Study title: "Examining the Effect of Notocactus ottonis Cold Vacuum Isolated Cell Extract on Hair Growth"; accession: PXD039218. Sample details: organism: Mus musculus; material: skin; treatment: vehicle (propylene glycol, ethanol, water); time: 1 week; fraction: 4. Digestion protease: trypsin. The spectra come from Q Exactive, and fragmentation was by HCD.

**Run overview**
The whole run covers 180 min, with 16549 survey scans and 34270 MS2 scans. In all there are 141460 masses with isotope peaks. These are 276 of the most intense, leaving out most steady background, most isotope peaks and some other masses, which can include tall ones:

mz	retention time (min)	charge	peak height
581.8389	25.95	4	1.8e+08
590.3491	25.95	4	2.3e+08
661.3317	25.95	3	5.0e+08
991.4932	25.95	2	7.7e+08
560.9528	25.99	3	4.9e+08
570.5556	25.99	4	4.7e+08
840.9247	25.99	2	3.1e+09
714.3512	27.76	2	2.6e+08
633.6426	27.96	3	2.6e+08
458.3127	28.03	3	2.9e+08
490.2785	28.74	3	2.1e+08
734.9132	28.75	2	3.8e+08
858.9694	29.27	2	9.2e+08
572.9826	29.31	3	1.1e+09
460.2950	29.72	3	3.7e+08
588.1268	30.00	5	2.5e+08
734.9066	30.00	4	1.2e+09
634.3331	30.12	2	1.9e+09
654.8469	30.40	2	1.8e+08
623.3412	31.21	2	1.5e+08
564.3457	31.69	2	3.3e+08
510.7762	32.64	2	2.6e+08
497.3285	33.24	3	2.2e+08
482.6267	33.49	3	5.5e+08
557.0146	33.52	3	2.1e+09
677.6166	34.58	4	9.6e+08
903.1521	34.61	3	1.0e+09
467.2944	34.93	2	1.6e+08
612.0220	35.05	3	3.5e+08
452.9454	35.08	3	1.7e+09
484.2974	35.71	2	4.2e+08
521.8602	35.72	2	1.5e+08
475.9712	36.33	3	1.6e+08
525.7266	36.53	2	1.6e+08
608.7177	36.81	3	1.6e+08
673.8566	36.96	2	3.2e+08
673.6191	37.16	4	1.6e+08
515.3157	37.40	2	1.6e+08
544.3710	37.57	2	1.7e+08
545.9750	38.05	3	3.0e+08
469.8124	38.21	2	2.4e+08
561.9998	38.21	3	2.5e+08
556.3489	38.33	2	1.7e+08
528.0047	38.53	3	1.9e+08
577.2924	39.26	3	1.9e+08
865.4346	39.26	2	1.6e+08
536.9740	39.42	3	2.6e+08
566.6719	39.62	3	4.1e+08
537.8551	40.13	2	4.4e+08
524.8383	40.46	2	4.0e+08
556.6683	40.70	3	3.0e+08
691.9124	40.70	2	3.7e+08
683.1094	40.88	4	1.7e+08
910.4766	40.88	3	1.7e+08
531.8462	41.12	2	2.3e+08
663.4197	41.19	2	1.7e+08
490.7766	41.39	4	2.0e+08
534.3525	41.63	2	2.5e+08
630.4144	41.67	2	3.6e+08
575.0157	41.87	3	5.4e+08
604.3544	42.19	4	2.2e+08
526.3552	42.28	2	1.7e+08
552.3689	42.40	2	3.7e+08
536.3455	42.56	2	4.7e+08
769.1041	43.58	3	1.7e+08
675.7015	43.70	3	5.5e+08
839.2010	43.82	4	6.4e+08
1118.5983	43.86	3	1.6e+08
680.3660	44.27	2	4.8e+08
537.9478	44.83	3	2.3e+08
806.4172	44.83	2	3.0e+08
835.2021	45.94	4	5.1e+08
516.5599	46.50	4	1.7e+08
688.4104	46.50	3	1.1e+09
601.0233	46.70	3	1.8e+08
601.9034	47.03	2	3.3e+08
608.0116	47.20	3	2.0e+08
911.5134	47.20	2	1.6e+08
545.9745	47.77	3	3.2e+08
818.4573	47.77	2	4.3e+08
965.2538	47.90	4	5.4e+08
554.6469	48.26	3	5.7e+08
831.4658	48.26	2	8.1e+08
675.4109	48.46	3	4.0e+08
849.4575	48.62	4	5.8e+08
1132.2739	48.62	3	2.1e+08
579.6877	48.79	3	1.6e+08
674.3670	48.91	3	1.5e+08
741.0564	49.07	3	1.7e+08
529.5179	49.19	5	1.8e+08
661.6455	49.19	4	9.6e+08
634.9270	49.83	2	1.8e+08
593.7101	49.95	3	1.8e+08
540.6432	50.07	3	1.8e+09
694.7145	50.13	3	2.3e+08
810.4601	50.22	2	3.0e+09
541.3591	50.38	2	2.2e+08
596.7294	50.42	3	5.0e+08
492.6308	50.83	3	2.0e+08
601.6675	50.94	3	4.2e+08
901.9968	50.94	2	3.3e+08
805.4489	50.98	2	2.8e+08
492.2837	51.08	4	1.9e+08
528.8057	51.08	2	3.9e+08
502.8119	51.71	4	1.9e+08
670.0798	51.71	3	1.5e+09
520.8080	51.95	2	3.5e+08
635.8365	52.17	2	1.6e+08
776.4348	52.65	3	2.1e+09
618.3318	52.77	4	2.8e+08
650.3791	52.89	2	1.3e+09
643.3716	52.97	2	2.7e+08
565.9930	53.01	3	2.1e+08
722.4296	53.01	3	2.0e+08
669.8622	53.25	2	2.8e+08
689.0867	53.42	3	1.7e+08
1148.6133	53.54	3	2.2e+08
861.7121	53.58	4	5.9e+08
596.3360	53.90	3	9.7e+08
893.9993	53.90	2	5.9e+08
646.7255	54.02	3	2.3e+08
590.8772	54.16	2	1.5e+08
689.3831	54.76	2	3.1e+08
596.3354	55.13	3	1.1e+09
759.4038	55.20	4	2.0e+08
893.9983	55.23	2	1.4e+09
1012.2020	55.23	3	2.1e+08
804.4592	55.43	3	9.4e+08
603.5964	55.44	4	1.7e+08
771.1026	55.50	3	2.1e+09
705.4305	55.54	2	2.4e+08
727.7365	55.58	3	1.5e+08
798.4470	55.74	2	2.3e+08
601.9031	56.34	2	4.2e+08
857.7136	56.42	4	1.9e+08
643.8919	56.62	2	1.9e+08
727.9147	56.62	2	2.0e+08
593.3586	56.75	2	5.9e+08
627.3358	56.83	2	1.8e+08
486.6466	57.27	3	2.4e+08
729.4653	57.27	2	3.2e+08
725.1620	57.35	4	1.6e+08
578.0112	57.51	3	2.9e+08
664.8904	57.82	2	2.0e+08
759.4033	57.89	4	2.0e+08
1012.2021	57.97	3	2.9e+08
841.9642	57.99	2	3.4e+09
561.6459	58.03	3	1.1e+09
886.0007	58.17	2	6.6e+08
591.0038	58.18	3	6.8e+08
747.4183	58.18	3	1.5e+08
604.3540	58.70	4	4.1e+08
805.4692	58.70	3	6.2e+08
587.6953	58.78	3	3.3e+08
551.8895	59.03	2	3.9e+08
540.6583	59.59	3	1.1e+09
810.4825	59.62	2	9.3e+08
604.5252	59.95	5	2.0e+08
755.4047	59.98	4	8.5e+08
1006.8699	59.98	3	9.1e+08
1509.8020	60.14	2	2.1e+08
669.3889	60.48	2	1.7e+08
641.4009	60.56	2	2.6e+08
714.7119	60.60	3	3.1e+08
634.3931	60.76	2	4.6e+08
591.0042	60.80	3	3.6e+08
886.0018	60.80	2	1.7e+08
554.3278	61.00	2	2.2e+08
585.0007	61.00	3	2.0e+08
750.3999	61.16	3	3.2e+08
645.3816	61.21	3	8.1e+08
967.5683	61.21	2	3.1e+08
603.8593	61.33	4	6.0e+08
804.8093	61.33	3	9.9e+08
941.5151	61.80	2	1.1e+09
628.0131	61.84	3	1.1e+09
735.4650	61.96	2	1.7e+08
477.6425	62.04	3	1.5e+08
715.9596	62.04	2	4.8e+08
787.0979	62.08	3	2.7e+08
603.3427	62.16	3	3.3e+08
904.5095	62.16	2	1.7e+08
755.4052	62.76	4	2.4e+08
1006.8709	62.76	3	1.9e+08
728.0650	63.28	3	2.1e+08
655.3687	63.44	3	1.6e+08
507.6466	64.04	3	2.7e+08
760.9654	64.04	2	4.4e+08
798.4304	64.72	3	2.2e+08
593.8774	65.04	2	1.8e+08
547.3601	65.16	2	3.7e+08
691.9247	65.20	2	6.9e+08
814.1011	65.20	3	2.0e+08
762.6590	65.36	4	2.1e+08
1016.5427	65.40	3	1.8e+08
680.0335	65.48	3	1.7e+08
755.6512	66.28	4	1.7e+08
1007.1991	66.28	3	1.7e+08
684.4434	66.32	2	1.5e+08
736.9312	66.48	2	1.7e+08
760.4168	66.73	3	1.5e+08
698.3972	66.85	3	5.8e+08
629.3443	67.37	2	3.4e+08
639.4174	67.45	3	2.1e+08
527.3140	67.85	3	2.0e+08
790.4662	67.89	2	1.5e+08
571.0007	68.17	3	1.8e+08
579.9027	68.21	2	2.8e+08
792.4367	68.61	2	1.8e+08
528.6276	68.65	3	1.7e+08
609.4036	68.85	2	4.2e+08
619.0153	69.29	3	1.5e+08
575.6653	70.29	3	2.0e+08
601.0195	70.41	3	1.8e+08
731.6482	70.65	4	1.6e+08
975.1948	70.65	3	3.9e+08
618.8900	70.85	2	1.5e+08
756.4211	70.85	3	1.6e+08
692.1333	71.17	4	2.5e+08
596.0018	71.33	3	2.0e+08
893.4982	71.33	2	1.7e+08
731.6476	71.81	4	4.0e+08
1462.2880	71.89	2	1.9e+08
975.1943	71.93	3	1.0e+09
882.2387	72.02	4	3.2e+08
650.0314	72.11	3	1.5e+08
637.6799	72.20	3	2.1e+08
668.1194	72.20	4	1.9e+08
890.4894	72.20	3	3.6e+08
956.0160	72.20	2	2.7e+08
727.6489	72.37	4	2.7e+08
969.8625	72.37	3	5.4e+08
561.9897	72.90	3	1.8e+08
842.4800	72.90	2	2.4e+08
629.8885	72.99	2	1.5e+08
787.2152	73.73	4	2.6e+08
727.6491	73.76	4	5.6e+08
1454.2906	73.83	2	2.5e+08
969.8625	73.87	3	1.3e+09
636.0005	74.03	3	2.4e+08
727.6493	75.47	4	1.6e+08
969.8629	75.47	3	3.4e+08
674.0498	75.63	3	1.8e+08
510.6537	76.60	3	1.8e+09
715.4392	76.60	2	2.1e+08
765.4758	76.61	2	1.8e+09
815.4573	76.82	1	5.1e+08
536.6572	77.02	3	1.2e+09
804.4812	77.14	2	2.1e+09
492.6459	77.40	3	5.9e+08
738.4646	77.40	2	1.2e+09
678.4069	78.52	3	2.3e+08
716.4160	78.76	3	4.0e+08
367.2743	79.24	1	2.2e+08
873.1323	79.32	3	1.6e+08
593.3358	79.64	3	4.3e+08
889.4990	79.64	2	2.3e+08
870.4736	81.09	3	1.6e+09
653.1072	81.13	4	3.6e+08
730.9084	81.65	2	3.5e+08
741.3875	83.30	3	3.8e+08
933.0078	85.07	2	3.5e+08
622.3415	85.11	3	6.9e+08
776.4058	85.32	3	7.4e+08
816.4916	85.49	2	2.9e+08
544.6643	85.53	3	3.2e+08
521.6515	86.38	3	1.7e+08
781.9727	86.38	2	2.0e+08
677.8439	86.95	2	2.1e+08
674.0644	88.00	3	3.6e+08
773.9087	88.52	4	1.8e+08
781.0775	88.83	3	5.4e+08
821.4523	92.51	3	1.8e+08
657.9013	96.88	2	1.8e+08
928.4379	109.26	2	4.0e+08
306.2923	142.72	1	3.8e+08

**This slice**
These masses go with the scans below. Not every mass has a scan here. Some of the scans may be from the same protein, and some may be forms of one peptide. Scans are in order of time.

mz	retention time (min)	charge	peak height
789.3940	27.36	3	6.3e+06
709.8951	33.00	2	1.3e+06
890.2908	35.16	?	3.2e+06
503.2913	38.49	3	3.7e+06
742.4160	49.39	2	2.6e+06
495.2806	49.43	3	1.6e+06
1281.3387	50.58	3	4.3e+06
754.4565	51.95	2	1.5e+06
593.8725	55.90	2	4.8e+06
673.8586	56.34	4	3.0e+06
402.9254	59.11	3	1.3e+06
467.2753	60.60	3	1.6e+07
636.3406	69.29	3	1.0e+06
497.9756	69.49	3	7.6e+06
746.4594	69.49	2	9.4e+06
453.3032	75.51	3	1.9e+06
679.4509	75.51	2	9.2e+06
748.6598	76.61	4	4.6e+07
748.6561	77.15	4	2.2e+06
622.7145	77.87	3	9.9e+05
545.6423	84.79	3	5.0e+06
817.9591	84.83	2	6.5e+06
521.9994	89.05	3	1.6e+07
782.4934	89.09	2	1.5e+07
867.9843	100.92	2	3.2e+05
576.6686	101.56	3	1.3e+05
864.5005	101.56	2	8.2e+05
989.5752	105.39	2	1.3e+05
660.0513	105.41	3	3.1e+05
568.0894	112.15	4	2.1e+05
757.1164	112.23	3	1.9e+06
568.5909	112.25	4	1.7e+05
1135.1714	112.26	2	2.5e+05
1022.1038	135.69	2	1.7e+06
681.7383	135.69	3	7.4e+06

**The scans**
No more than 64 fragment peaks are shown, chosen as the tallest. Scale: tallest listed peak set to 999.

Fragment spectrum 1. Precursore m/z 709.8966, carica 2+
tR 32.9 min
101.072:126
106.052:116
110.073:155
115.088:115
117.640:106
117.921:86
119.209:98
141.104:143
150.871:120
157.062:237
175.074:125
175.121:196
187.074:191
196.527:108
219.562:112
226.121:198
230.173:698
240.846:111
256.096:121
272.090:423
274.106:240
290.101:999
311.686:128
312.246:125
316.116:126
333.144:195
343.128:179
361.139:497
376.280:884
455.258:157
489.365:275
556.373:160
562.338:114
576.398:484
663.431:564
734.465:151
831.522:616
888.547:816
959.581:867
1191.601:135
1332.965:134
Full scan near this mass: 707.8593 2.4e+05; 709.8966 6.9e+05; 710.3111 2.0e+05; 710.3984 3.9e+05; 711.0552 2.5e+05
Match: SSDAVAGPASSLK[TMT6plex], probability 0.99
Protein: Collagen alpha-3(VI) chain (Col6a3, E9PWQ3, Mus musculus)
Assignments: 157.06 (b2-H2O), 175.07 (b2), 187.07 (int DA), 226.12 (int AGP), 230.17 (whole tag), 256.10 (int SDA-H2O), 272.09 (b3-H2O), 274.11 (int SDA), 290.10 (b3), 333.14 (a4), 343.13 (b4-H2O), 361.14 (b4), 376.28 (y1), 489.37 (y2), 576.40 (y3), 663.43 (y4), 734.47 (y5), 831.52 (y6), 888.55 (y7), 959.58 (y8)

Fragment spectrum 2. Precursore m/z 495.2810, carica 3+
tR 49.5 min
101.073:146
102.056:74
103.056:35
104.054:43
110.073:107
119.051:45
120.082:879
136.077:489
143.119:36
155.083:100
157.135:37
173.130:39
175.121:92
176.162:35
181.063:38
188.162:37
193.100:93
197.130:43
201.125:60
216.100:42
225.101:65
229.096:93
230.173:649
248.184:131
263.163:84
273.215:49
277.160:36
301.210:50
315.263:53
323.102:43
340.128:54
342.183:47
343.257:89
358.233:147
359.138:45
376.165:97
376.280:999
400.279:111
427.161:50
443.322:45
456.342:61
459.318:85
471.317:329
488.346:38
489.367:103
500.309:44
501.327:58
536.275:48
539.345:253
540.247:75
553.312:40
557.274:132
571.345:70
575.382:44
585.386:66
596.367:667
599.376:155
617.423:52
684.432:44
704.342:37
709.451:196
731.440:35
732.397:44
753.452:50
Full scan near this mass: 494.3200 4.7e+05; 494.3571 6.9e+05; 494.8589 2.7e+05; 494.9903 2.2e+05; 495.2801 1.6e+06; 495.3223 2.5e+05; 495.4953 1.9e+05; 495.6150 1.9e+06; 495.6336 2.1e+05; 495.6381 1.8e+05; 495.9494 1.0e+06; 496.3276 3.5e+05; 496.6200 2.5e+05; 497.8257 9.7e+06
Match: LSQNNFALGYK[TMT6plex], probability 0.99
Protein: Non-selective voltage-gated ion channel VDAC3 (Vdac3, Q60931, Mus musculus)
Assignments: 101.07 (immonium Q), 120.08 (immonium F), 136.08 (immonium Y), 173.13 (a2), 201.13 (b2), 216.10 (int SQ), 229.10 (int NN), 230.17 (whole tag), 376.17 (int NNF), 376.28 (y1), 539.35 (y2), 540.25 (b5-NH3), 557.27 (b5), 596.37 (y3), 704.34 (b6), 709.45 (y4)

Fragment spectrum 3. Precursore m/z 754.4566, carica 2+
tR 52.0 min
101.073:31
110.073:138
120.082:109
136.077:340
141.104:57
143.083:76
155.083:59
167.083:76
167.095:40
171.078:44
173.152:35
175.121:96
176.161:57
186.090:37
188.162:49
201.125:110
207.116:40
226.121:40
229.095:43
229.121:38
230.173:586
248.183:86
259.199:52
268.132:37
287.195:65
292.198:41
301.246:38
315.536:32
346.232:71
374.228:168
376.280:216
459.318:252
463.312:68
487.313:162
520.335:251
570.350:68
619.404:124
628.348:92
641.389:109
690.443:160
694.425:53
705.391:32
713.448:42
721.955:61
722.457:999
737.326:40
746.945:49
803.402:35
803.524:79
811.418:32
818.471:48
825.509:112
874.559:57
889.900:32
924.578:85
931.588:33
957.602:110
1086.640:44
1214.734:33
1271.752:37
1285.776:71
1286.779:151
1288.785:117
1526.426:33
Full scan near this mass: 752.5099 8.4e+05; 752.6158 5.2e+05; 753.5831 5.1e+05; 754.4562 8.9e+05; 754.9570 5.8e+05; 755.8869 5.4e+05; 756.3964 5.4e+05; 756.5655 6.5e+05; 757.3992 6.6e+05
Match: [TMT6plex]-GSIM[Oxidation]ALAVGSK[TMT6plex], probability 0.99
Protein: Collagen alpha-3(VI) chain (Col6a3, E9PWQ3, Mus musculus)
Assignments: 230.17 (whole tag), 259.20 (a1), 287.20 (b1), 346.23 (a2), 374.23 (b2), 376.28 (y1), 459.32 (a3), 463.31 (y2), 487.31 (b3), 520.34 (y3), 570.35 (b4-CH4SO), 619.40 (y4), 641.39 (b5-CH4SO), 690.44 (y5), 705.39 (b5), 722.46 (parent-CH4SO 2+), 803.52 (y6), 818.47 (b6), 825.51 (b7-CH4SO), 874.56 (y7), 924.58 (b8-CH4SO), 957.60 (y8-CH4SO)

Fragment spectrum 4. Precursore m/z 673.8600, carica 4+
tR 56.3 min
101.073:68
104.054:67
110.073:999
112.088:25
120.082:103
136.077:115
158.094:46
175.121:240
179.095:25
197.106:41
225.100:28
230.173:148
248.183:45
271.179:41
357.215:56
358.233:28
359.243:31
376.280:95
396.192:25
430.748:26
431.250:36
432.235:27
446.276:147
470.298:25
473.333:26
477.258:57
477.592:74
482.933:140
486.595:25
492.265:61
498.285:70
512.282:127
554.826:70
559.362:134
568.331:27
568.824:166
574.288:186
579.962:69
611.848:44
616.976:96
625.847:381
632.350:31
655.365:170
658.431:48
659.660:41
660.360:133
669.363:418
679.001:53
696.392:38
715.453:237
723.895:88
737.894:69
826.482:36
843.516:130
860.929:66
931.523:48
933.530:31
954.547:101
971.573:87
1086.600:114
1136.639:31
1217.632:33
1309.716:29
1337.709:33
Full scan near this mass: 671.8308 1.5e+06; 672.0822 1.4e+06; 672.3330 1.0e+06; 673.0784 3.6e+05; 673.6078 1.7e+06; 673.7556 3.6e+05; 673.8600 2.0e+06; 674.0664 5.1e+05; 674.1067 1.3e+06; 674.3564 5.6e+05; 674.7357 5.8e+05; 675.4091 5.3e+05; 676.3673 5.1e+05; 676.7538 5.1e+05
Match: [TMT6plex]-TRPEFYLNSHMDQQGVISAIR as its M+1 isotope, probability 0.99
Protein: Collagen alpha-3(VI) chain (Col6a3, E9PWQ3, Mus musculus)
Assignments: 101.07 (immonium Q), 104.05 (immonium M), 110.07 (immonium H), 112.09 (immonium R-NH3), 120.08 (immonium F), 136.08 (immonium Y), 158.09 (y1-NH3), 175.12 (y1), 197.11 (int SH-CO), 225.10 (int SH), 230.17 (whole tag), 271.18 (y2-NH3), 357.22 (b4 2+), 358.23 (y7 2+), 359.24 (y3), 430.75 (b5 2+), 431.25 (b5 2+ M+1), 446.28 (y4), 470.30 (b2-NH3), 492.27 (b10 3+), 512.28 (b6 2+), 559.36 (y5), 568.82 (b7 2+), 574.29 (b12 3+), 616.98 (b13 3+), 625.85 (b8 2+), 658.43 (y6), 659.66 (b14 3+), 660.36 (b9-H2O 2+), 669.36 (b9 2+), 696.39 (b4-NH3), 715.45 (y7), 737.89 (b10 2+), 826.48 (y8-NH3), 843.52 (y8), 860.93 (b12 2+), 954.55 (y9-NH3), 971.57 (y9), 1086.60 (y10), 1136.64 (b7), 1217.63 (y11), 1309.72 (a9), 1337.71 (b9)

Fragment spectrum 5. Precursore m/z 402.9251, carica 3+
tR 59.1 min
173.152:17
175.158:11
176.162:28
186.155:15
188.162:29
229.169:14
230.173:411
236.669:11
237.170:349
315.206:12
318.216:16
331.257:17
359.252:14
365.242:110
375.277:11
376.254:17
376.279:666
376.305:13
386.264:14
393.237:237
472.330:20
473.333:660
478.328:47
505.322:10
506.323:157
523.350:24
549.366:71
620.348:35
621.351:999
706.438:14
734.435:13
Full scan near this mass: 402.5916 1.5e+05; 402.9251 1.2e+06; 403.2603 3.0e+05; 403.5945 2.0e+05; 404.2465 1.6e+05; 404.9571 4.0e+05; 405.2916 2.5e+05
Match: none found

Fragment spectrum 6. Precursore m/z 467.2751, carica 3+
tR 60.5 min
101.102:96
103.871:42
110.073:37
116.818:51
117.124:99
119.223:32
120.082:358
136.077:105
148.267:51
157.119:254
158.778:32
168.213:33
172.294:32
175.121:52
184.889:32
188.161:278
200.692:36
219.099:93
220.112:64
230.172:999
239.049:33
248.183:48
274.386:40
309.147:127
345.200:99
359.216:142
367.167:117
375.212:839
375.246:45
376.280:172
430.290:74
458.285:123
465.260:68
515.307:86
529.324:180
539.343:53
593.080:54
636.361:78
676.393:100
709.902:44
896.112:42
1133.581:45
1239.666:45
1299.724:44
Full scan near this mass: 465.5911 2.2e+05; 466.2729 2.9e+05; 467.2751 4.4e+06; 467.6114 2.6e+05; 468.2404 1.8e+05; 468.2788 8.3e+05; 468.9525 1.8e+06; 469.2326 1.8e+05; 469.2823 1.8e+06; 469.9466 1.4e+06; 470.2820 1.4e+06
Match: [TMT6plex]-DLAFANYK[TMT6plex], probability 0.99
Protein: Conserved oligomeric Golgi complex subunit 8 (Cog8, Q9JJA2, Mus musculus)
Assignments: 120.08 (immonium F), 136.08 (immonium Y), 230.17 (whole tag), 345.20 (b1), 376.28 (y1), 430.29 (a2), 458.29 (b2), 529.32 (b3), 539.34 (y2), 636.36 (y3-NH3), 676.39 (b4)

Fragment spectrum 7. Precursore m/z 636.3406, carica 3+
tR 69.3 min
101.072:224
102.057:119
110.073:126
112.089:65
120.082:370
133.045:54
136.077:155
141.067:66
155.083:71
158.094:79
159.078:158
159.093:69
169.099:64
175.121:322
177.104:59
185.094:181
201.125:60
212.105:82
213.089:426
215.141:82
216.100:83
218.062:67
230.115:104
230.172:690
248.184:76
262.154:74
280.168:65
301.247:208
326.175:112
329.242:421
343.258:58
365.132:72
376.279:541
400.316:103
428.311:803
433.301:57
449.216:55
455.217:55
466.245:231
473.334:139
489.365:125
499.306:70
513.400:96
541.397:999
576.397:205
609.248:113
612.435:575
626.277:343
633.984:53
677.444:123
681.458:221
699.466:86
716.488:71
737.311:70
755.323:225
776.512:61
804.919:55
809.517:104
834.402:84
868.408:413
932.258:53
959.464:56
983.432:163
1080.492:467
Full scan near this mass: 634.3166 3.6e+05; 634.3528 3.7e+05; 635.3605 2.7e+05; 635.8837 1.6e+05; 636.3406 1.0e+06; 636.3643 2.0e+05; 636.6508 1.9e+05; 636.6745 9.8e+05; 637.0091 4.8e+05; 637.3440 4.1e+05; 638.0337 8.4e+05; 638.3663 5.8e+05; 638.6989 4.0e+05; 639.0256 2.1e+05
Match: [TMT6plex]-VVLASQPDLEC[Carbamidomethyl]GFSR, probability 0.99
Protein: Cleavage and polyadenylation specificity factor subunit 2 (Cpsf2, O35218, Mus musculus)
Assignments: 101.07 (immonium Q), 102.06 (immonium E), 112.09 (immonium R-NH3), 120.08 (immonium F), 133.05 (immonium C(cam)), 141.07 (int AS-H2O), 158.09 (y1-NH3), 159.08 (int AS), 175.12 (y1), 185.09 (int PD-CO), 213.09 (int PD), 216.10 (int SQ), 218.06 (int C[Carbamidomethyl]G), 230.17 (whole tag), 262.15 (y2), 301.25 (a1), 326.18 (int PDL), 329.24 (b1), 365.13 (int C[Carbamidomethyl]GF), 400.32 (a2), 428.31 (b2), 449.22 (y4-NH3), 455.22 (int PDLE), 466.25 (y4), 513.40 (a3), 541.40 (b3), 609.25 (y5-NH3), 612.44 (b4), 626.28 (y5), 681.46 (b5-H2O), 699.47 (b5), 737.31 (y6-H2O), 755.32 (y6), 809.52 (b6-H2O), 868.41 (y7), 983.43 (y8), 1080.49 (y9)

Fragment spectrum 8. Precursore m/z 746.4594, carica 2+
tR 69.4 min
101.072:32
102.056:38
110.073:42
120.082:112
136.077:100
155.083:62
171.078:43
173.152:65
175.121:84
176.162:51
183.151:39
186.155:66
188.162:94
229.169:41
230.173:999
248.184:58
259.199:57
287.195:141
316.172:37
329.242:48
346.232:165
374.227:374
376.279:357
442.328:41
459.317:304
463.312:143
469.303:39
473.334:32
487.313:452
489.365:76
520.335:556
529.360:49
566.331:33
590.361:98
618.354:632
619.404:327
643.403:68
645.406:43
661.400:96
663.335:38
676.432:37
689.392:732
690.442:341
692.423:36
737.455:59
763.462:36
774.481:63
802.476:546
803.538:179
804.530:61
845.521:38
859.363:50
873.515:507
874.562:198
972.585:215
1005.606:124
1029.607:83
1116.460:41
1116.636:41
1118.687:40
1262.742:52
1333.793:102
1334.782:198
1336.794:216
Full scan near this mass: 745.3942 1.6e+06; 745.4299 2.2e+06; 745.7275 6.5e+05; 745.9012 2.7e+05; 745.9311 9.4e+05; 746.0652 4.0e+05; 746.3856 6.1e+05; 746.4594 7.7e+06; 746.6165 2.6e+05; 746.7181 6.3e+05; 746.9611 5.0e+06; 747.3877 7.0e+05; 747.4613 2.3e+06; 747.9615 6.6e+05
Relative to scan 3, the neutral mass is about 15.99 Da lighter. Shared peaks include that scan's b2, b3, y1, y2, y3, y4, y5 and y7. Shifted by that mass: that scan's b5 to 689.39, b6 to 802.48.
Match: [TMT6plex]-GSIMALAVGSK[TMT6plex], probability 0.99
Protein: Collagen alpha-3(VI) chain (Col6a3, E9PWQ3, Mus musculus)
Assignments: 230.17 (whole tag), 259.20 (a1), 287.20 (b1), 316.17 (int IMA), 346.23 (a2), 374.23 (b2), 376.28 (y1), 459.32 (a3), 463.31 (y2), 469.30 (b3-H2O), 487.31 (b3), 520.34 (y3), 590.36 (a4), 618.35 (b4), 619.40 (y4), 661.40 (a5), 689.39 (b5), 690.44 (y5), 737.46 (parent-H2O 2+), 774.48 (a6), 802.48 (b6), 845.52 (a7), 873.52 (b7), 874.56 (y7), 972.59 (b8), 1005.61 (y8), 1029.61 (b9), 1116.64 (b10), 1118.69 (y9)

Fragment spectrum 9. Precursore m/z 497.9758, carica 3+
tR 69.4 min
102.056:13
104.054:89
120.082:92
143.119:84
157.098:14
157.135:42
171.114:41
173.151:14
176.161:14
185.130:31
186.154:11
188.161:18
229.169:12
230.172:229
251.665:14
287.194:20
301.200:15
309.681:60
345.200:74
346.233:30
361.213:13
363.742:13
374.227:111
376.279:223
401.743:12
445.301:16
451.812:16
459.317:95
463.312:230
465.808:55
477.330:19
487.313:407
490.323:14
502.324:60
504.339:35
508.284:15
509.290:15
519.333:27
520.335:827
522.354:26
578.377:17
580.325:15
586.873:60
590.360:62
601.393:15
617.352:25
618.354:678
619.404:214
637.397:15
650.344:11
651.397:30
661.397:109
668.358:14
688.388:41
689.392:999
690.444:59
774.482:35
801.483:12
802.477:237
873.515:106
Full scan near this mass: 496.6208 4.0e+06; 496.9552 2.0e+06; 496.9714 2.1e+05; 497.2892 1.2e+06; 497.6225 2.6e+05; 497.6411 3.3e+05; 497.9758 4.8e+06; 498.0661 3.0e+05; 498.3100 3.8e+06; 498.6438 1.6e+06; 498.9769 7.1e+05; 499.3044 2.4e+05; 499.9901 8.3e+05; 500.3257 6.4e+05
Same neutral mass as scan 8, at another charge and at about the same time. Recurring here: scan 8's b5, b6, b7, y1, y2, y3, y4 and y5.
Match: [TMT6plex]-GSIMALAVGSK[TMT6plex], probability 0.99
Protein: Collagen alpha-3(VI) chain (Col6a3, E9PWQ3, Mus musculus)
Assignments: 104.05 (immonium M), 143.12 (int AV-CO), 157.10 (int VG), 157.14 (int AL-CO), 171.11 (int AV), 185.13 (int AL), 230.17 (whole tag), 251.67 (y3-H2O 2+), 287.19 (b1), 301.20 (y4-H2O 2+), 346.23 (a2), 374.23 (b2), 376.28 (y1), 445.30 (y2-H2O), 459.32 (a3), 463.31 (y2), 487.31 (b3), 502.32 (y3-H2O), 520.34 (y3), 590.36 (a4), 601.39 (y4-H2O), 618.35 (b4), 619.40 (y4), 661.40 (a5), 689.39 (b5), 690.44 (y5), 774.48 (a6), 802.48 (b6), 873.52 (b7)

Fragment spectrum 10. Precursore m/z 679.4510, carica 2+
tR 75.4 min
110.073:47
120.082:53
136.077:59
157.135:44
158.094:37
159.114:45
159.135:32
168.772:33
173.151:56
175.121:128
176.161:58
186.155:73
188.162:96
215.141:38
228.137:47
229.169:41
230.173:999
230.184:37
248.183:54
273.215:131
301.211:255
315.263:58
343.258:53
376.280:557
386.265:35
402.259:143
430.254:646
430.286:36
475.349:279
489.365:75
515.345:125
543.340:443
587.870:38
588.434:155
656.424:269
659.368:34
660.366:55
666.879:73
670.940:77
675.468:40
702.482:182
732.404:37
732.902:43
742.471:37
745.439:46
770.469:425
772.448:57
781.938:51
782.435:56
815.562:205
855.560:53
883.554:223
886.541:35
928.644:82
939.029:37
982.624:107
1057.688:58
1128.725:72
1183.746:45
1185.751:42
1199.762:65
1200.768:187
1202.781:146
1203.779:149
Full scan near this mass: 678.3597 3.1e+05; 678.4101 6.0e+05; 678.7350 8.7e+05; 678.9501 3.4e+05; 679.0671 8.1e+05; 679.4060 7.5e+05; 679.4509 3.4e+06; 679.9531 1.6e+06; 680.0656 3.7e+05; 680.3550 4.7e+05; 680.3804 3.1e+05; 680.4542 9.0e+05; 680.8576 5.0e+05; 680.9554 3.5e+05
Match: [TMT6plex]-AEILNLVK[TMT6plex], probability 0.99
Protein: Collagen alpha-3(VI) chain (Col6a3, E9PWQ3, Mus musculus)
Assignments: 228.14 (int LN), 230.17 (whole tag), 273.22 (a1), 301.21 (b1), 376.28 (y1), 402.26 (a2), 430.25 (b2), 475.35 (y2), 515.35 (a3), 543.34 (b3), 588.43 (y3), 656.42 (b4), 670.94 (parent-NH3 2+), 702.48 (y4), 742.47 (a5), 770.47 (b5), 815.56 (y5), 855.56 (a6), 883.55 (b6), 928.64 (y6), 982.62 (b7), 1057.69 (y7)

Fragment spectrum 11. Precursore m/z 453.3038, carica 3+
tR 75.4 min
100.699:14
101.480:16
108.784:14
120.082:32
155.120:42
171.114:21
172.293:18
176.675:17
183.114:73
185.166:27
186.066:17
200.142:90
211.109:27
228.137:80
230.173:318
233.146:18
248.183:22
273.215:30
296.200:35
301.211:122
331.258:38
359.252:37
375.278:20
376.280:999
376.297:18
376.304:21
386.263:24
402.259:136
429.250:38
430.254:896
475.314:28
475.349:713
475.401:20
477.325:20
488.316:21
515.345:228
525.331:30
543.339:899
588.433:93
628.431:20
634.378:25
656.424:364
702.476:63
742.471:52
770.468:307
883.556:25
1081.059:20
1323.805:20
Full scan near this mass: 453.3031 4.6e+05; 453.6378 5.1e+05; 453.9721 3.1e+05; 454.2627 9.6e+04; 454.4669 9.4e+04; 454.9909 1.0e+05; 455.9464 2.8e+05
The same neutral mass as scan 10, in a different charge state and at about the same time. The peaks in common include that scan's b3, b4, b5, b6, y1, y2, y3 and y4.
Match: [TMT6plex]-AEILNLVK[TMT6plex], probability 0.99
Protein: Collagen alpha-3(VI) chain (Col6a3, E9PWQ3, Mus musculus)
Assignments: 200.14 (int LN-CO), 228.14 (int LN), 230.17 (whole tag), 273.22 (a1), 301.21 (b1), 359.25 (y1-NH3), 376.28 (y1), 402.26 (a2), 430.25 (b2), 475.35 (y2), 515.35 (a3), 525.33 (b3-H2O), 543.34 (b3), 588.43 (y3), 628.43 (a4), 656.42 (b4), 702.48 (y4), 742.47 (a5), 770.47 (b5), 883.56 (b6)

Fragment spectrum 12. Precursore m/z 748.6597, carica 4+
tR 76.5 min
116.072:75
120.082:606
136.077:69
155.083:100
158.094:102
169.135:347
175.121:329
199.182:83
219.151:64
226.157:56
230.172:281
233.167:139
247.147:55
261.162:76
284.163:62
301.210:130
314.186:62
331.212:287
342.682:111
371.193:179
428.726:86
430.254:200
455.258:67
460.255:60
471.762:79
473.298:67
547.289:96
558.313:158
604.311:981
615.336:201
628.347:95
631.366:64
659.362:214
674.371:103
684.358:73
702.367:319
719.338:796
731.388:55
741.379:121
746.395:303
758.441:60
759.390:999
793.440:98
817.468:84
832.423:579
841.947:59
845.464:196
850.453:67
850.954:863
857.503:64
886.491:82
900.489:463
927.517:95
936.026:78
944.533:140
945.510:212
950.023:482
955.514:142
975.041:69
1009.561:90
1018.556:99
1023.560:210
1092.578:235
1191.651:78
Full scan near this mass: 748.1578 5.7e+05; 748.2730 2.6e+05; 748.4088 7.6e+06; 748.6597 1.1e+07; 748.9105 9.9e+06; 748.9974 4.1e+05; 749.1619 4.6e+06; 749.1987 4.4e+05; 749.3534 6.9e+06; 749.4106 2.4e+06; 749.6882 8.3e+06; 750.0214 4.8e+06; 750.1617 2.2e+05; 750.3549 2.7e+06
Match: [TMT6plex]-AEQGSGPVSGEK[TMT6plex]DVVFLIDGSEGVR as its M+1 isotope, probability 0.99
Protein: Collagen alpha-3(VI) chain (Col6a3, E9PWQ3, Mus musculus)
Assignments: 120.08 (immonium F), 155.08 (int GP), 158.09 (y1-NH3), 175.12 (y1), 219.15 (int VF-CO), 230.17 (whole tag), 233.17 (int FL-CO), 247.15 (int VF), 261.16 (int FL), 284.16 (int PVS), 301.21 (b1), 314.19 (y3-NH3), 331.21 (y3), 430.25 (b2), 460.26 (y4), 473.30 (int K[TMT6plex]D), 547.29 (y5), 558.31 (b3), 604.31 (y6), 615.34 (b4), 631.37 (int SGEK[TMT6plex]), 659.36 (int GEK[TMT6plex]D), 674.37 (a5), 684.36 (b5-H2O), 702.37 (b5), 719.34 (y7), 741.38 (b6-H2O), 759.39 (b6), 793.44 (b12 2+), 832.42 (y8), 841.95 (b13-H2O 2+), 850.95 (b13 2+), 900.49 (b14 2+), 927.52 (a8), 945.51 (y9), 950.02 (b15 2+), 955.51 (b8), 975.04 (y16 2+), 1018.56 (y17 2+), 1023.56 (b16 2+), 1092.58 (y10), 1191.65 (y11)

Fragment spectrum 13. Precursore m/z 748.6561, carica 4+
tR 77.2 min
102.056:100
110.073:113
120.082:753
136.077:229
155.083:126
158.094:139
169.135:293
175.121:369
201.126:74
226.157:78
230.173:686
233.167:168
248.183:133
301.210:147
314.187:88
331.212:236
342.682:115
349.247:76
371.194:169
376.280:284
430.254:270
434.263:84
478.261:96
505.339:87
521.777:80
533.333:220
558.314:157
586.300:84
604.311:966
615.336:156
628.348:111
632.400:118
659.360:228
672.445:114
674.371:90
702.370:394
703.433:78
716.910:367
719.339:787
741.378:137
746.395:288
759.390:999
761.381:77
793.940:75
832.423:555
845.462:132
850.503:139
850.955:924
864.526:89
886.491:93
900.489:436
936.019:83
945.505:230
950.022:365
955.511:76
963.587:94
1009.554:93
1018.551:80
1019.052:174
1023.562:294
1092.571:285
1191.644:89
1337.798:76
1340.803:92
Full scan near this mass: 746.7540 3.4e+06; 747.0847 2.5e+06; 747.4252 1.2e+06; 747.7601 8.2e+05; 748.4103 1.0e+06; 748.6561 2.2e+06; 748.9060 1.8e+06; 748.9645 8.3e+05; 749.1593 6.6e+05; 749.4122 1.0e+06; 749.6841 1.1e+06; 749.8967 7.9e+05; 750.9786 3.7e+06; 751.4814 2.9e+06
Match: [TMT6plex]-AEQGSGPVSGEK[TMT6plex]DVVFLIDGSEGVR as its M+1 isotope, probability 0.99
Protein: Collagen alpha-3(VI) chain (Col6a3, E9PWQ3, Mus musculus)
Assignments: 102.06 (immonium E), 120.08 (immonium F), 155.08 (int GP), 158.09 (y1-NH3), 175.12 (y1), 230.17 (whole tag), 301.21 (b1), 314.19 (y3-NH3), 331.21 (y3), 430.25 (b2), 558.31 (b3), 586.30 (y6-H2O), 604.31 (y6), 615.34 (b4), 659.36 (int GEK[TMT6plex]D), 674.37 (a5), 702.37 (b5), 719.34 (y7), 741.38 (b6-H2O), 759.39 (b6), 832.42 (y8), 850.96 (b13 2+), 900.49 (b14 2+), 945.51 (y9), 950.02 (b15 2+), 955.51 (b8), 1009.55 (y17-H2O 2+), 1018.55 (y17 2+), 1019.05 (y17 2+ M+1), 1023.56 (b16 2+), 1092.57 (y10), 1191.64 (y11)

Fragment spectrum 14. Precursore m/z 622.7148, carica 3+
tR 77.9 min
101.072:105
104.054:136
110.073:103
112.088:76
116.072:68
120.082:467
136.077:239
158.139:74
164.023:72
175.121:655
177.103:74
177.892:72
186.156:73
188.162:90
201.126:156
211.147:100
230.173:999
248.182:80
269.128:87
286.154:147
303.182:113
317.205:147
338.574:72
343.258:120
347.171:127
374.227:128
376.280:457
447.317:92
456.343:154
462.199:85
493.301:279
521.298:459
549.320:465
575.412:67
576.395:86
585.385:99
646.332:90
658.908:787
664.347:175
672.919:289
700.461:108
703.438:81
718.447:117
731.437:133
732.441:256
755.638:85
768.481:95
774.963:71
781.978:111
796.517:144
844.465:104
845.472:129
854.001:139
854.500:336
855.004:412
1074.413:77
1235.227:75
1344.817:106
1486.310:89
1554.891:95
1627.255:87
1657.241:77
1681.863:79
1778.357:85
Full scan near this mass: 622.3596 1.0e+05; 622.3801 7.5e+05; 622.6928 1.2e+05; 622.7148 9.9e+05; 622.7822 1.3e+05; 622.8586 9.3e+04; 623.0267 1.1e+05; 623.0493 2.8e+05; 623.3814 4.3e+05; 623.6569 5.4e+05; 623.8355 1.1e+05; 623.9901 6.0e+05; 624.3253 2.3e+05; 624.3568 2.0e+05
Match: [TMT6plex]-SGFPLLK[TMT6plex]DFVQR as its M+1 isotope, probability 0.99
Protein: Collagen alpha-3(VI) chain (Col6a3, E9PWQ3, Mus musculus)
Assignments: 101.07 (immonium Q), 112.09 (immonium R-NH3), 120.08 (immonium F), 175.12 (y1), 211.15 (int PL), 230.17 (whole tag), 286.15 (y2-NH3), 303.18 (y2), 317.21 (b1), 374.23 (b2), 493.30 (a3), 521.30 (b3), 549.32 (y4), 646.33 (y5-H2O), 658.91 (b8 2+), 664.35 (y5), 672.92 (y9 2+), 703.44 (a5), 731.44 (b5), 732.44 (b9 2+), 774.96 (y11 2+), 781.98 (b10 2+), 796.52 (int PLLK[TMT6plex]D), 1344.82 (y9)

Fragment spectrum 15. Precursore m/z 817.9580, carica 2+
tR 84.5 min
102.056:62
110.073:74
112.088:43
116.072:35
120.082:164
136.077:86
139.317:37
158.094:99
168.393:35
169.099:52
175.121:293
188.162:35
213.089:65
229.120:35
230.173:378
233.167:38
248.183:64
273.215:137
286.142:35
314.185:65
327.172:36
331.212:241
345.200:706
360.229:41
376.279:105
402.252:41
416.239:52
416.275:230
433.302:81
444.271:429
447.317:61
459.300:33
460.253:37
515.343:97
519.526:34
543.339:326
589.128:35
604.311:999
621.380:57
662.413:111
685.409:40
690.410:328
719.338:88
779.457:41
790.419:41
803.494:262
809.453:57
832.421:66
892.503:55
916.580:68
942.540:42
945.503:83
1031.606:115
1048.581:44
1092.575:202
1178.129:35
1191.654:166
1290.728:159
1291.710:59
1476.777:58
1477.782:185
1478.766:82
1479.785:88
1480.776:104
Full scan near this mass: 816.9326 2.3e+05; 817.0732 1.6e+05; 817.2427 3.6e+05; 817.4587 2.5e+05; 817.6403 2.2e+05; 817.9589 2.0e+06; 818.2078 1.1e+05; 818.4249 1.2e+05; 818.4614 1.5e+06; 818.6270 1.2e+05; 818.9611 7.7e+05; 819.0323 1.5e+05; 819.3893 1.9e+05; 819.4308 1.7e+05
Match: [TMT6plex]-DVVFLIDGSEGVR, probability 0.99
Protein: Collagen alpha-3(VI) chain (Col6a3, E9PWQ3, Mus musculus)
Assignments: 102.06 (immonium E), 112.09 (immonium R-NH3), 120.08 (immonium F), 158.09 (y1-NH3), 175.12 (y1), 229.12 (int ID), 230.17 (whole tag), 286.14 (int IDG), 314.19 (y3-NH3), 331.21 (y3), 345.20 (b1), 360.23 (int VFL), 416.28 (a2), 444.27 (b2), 459.30 (int VVFL), 460.25 (y4), 515.34 (a3), 543.34 (b3), 604.31 (y6), 662.41 (a4), 690.41 (b4), 719.34 (y7), 803.49 (b5), 809.45 (parent-NH3 2+), 832.42 (y8), 916.58 (b6), 945.50 (y9), 1031.61 (b7), 1092.58 (y10), 1191.65 (y11), 1290.73 (y12)

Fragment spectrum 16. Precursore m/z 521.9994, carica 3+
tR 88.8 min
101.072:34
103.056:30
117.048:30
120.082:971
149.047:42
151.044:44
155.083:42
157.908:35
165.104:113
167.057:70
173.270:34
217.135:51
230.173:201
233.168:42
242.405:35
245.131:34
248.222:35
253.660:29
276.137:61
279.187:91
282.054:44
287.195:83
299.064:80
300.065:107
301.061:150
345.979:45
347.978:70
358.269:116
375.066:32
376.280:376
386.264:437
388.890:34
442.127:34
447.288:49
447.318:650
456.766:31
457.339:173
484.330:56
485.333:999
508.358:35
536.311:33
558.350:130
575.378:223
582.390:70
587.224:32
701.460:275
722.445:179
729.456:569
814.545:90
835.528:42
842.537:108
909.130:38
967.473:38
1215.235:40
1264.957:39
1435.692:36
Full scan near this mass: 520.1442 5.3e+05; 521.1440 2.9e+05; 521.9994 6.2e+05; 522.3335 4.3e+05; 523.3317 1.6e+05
Match: [TMT6plex]-GVVPFIFQAK[TMT6plex], probability 0.99
Protein: Collagen alpha-3(VI) chain (Col6a3, E9PWQ3, Mus musculus)
Assignments: 101.07 (immonium Q), 120.08 (immonium F), 217.14 (int PF-CO), 230.17 (whole tag), 245.13 (int PF), 276.14 (int FQ), 287.20 (b1), 358.27 (a2), 376.28 (y1), 386.26 (b2), 447.32 (y2), 457.34 (a3), 485.33 (b3), 558.35 (y3-NH3), 575.38 (y3), 582.39 (b4), 701.46 (a5), 722.45 (y4), 729.46 (b5), 814.55 (a6), 835.53 (y5), 842.54 (b6)

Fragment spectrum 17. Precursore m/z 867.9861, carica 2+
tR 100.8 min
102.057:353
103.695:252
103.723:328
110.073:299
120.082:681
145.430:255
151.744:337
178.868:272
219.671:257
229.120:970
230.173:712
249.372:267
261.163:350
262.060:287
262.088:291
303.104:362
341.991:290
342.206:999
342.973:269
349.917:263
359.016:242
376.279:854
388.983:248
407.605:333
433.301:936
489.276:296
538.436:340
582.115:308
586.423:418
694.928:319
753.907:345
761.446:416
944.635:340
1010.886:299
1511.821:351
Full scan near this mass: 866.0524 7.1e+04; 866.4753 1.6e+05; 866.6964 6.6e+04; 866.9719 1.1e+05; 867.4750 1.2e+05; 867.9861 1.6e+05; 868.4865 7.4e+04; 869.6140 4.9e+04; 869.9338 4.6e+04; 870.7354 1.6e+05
Match: DIIFLLDGSDNVGK[TMT6plex], probability 0.85
Protein: Collagen alpha-3(VI) chain (Col6a3, E9PWQ3, Mus musculus)
Assignments: 120.08 (immonium F), 229.12 (b2), 230.17 (whole tag), 342.21 (b3), 376.28 (y1), 433.30 (y2), 489.28 (b4), 761.45 (y5)

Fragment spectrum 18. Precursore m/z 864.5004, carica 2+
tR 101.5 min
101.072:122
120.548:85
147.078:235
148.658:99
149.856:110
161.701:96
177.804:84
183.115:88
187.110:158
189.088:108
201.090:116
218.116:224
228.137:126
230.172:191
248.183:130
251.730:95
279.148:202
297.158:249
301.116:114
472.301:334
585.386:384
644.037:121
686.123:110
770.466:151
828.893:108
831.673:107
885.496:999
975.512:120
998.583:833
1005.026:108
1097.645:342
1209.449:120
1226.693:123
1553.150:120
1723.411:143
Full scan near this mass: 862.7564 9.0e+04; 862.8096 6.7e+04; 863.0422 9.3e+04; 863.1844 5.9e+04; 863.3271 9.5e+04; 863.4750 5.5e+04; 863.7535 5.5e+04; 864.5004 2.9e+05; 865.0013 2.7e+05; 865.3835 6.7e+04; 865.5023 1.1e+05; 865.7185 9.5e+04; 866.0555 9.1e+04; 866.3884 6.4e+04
Match: [TMT6plex]-LEIGQDLVQVSVAQ, probability 0.99
Protein: Collagen alpha-3(VI) chain (Col6a3, E9PWQ3, Mus musculus)
Assignments: 101.07 (immonium Q), 147.08 (y1), 187.11 (int VS), 201.09 (y2-NH3), 218.12 (y2), 228.14 (int VQ), 230.17 (whole tag), 301.12 (int GQD), 472.30 (b2), 585.39 (b3), 770.47 (b5), 885.50 (b6), 998.58 (b7), 1097.65 (b8)

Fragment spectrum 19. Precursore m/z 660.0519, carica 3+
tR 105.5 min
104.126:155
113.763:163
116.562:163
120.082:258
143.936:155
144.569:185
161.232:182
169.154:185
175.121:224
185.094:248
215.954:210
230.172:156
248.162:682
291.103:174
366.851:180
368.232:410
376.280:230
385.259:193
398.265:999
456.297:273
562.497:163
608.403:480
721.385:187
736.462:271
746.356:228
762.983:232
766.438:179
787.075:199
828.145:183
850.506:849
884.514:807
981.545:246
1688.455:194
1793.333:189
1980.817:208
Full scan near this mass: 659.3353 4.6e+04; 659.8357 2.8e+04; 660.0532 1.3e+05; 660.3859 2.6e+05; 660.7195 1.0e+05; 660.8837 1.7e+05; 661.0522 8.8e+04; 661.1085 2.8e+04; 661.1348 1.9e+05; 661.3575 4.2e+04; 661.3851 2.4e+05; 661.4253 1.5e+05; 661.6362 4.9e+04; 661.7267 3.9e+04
Match: [TMT6plex]-PAPLQNMLPSLMAPLR, probability 0.99
Protein: Collagen alpha-3(VI) chain (Col6a3, E9PWQ3, Mus musculus)
Assignments: 175.12 (y1), 185.09 (int PS), 230.17 (whole tag), 368.23 (y3-NH3), 385.26 (y3), 398.27 (b2), 456.30 (y4), 608.40 (b4), 736.46 (b5), 850.51 (b6), 884.51 (y8), 981.55 (b7)

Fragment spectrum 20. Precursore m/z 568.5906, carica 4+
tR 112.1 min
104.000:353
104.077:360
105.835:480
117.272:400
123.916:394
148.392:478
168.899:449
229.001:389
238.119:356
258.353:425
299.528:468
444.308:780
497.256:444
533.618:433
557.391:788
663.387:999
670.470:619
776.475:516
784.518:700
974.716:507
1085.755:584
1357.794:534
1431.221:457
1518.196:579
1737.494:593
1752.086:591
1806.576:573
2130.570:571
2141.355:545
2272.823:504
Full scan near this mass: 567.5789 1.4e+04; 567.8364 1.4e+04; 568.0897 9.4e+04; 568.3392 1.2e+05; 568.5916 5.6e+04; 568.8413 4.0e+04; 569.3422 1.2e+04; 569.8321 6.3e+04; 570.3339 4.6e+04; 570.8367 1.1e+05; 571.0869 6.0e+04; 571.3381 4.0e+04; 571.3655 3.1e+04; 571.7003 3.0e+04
Match: [TMT6plex]-LTLLGGPTPNTGAALEFVLR as its M+2 isotope, probability 0.90
Protein: Collagen alpha-3(VI) chain (Col6a3, E9PWQ3, Mus musculus)
Assignments: 444.31 (b2), 557.39 (b3), 663.39 (y5), 670.47 (b4), 776.48 (y6), 784.52 (b6)

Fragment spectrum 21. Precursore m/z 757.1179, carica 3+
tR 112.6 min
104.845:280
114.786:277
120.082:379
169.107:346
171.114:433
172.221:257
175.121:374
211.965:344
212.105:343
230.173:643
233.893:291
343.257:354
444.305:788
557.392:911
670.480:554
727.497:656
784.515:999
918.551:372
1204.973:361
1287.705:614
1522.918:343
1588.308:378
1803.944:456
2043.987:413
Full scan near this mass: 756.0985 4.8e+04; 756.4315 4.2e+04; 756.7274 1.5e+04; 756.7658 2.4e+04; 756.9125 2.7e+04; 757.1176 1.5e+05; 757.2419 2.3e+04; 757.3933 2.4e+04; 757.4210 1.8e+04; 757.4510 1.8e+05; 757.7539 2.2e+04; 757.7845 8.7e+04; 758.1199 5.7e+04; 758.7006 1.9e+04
Match: [TMT6plex]-LTLLGGPTPNTGAALEFVLR, probability 0.90
Protein: Collagen alpha-3(VI) chain (Col6a3, E9PWQ3, Mus musculus)
Assignments: 120.08 (immonium F), 171.11 (int LG), 175.12 (y1), 212.11 (int PN), 230.17 (whole tag), 343.26 (b1), 444.31 (b2), 557.39 (b3), 670.48 (b4), 727.50 (b5), 784.52 (b6), 918.55 (y8), 1287.71 (y12)

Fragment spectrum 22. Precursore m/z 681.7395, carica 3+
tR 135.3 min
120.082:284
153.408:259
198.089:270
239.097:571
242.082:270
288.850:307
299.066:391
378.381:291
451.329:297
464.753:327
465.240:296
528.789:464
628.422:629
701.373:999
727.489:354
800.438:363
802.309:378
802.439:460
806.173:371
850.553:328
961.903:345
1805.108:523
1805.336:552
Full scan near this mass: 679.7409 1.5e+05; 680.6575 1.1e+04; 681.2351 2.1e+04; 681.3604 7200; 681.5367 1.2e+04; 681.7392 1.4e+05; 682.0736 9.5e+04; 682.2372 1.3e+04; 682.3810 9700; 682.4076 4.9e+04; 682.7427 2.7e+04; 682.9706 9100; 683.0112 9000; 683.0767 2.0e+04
Match: [TMT6plex]-IEDNVQQFLVLLVAGR, probability 0.90
Protein: Collagen alpha-3(VI) chain (Col6a3, E9PWQ3, Mus musculus)
Assignments: 120.08 (immonium F), 628.42 (y6), 701.37 (b4), 727.49 (y7), 800.44 (b5)

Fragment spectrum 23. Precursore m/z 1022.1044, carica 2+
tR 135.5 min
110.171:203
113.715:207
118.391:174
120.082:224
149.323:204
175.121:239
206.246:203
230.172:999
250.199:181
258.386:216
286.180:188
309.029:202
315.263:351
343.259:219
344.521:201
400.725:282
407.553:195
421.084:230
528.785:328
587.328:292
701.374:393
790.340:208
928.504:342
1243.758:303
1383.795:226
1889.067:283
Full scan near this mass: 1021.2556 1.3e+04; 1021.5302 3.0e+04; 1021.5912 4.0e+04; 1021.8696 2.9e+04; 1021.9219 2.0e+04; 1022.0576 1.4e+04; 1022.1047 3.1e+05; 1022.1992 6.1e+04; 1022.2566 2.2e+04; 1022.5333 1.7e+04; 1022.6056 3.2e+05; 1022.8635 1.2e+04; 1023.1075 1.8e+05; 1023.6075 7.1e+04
Match: [TMT6plex]-IEDNVQQFLVLLVAGR, probability 0.90
Protein: Collagen alpha-3(VI) chain (Col6a3, E9PWQ3, Mus musculus)
Assignments: 120.08 (immonium F), 175.12 (y1), 230.17 (whole tag), 315.26 (a1), 343.26 (b1), 587.33 (b3), 701.37 (b4), 928.50 (b6), 1243.76 (y11)

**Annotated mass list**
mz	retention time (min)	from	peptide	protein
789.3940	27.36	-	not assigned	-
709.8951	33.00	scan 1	SSDAVAGPASSLK[TMT6plex]	Col6a3
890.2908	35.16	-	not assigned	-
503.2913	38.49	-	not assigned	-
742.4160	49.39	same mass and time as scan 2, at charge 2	LSQNNFALGYK[TMT6plex]	Vdac3
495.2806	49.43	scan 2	LSQNNFALGYK[TMT6plex]	Vdac3
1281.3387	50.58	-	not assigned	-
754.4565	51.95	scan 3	[TMT6plex]-GSIM[Oxidation]ALAVGSK[TMT6plex]	Col6a3
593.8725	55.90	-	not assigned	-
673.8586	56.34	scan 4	[TMT6plex]-TRPEFYLNSHMDQQGVISAIR as its M+1 isotope	Col6a3
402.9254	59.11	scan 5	not assigned	-
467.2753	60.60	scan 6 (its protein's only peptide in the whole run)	[TMT6plex]-DLAFANYK[TMT6plex]	Cog8 (rests on one peptide)
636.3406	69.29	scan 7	[TMT6plex]-VVLASQPDLEC[Carbamidomethyl]GFSR	Cpsf2
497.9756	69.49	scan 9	[TMT6plex]-GSIMALAVGSK[TMT6plex]	Col6a3
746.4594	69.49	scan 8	[TMT6plex]-GSIMALAVGSK[TMT6plex]	Col6a3
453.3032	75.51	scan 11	[TMT6plex]-AEILNLVK[TMT6plex]	Col6a3
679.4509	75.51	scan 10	[TMT6plex]-AEILNLVK[TMT6plex]	Col6a3
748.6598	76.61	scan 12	[TMT6plex]-AEQGSGPVSGEK[TMT6plex]DVVFLIDGSEGVR as its M+1 isotope	Col6a3
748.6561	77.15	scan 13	[TMT6plex]-AEQGSGPVSGEK[TMT6plex]DVVFLIDGSEGVR as its M+1 isotope	Col6a3
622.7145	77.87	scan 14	[TMT6plex]-SGFPLLK[TMT6plex]DFVQR as its M+1 isotope	Col6a3
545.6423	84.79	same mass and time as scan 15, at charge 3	[TMT6plex]-DVVFLIDGSEGVR	Col6a3
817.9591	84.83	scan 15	[TMT6plex]-DVVFLIDGSEGVR	Col6a3
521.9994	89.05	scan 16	[TMT6plex]-GVVPFIFQAK[TMT6plex]	Col6a3
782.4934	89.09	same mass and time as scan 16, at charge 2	[TMT6plex]-GVVPFIFQAK[TMT6plex]	Col6a3
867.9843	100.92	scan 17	DIIFLLDGSDNVGK[TMT6plex]	Col6a3
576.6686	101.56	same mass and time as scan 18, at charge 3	[TMT6plex]-LEIGQDLVQVSVAQ	Col6a3
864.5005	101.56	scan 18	[TMT6plex]-LEIGQDLVQVSVAQ	Col6a3
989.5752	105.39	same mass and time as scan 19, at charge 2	[TMT6plex]-PAPLQNMLPSLMAPLR	Col6a3
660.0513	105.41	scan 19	[TMT6plex]-PAPLQNMLPSLMAPLR	Col6a3
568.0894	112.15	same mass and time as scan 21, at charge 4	[TMT6plex]-LTLLGGPTPNTGAALEFVLR	Col6a3
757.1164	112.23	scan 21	[TMT6plex]-LTLLGGPTPNTGAALEFVLR	Col6a3
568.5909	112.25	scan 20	[TMT6plex]-LTLLGGPTPNTGAALEFVLR as its M+2 isotope	Col6a3
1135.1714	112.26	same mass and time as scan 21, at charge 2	[TMT6plex]-LTLLGGPTPNTGAALEFVLR	Col6a3
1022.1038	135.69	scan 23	[TMT6plex]-IEDNVQQFLVLLVAGR	Col6a3
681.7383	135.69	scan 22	[TMT6plex]-IEDNVQQFLVLLVAGR	Col6a3

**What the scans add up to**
- Scans 1, 3, 4, 8, 9, 10, 11, 12, 13, 14, 15, 16, 17, 18, 19, 20, 21, 22 and 23: 13 peptides of Collagen alpha-3(VI) chain (Col6a3, E9PWQ3, Mus musculus). These scans cover residues 474-487, 574-584, 609-624, 638-651, 896-903, 935-963, 966-975, 1014-1050, 1073-1093 and 1095-1114 of its 3284 residues.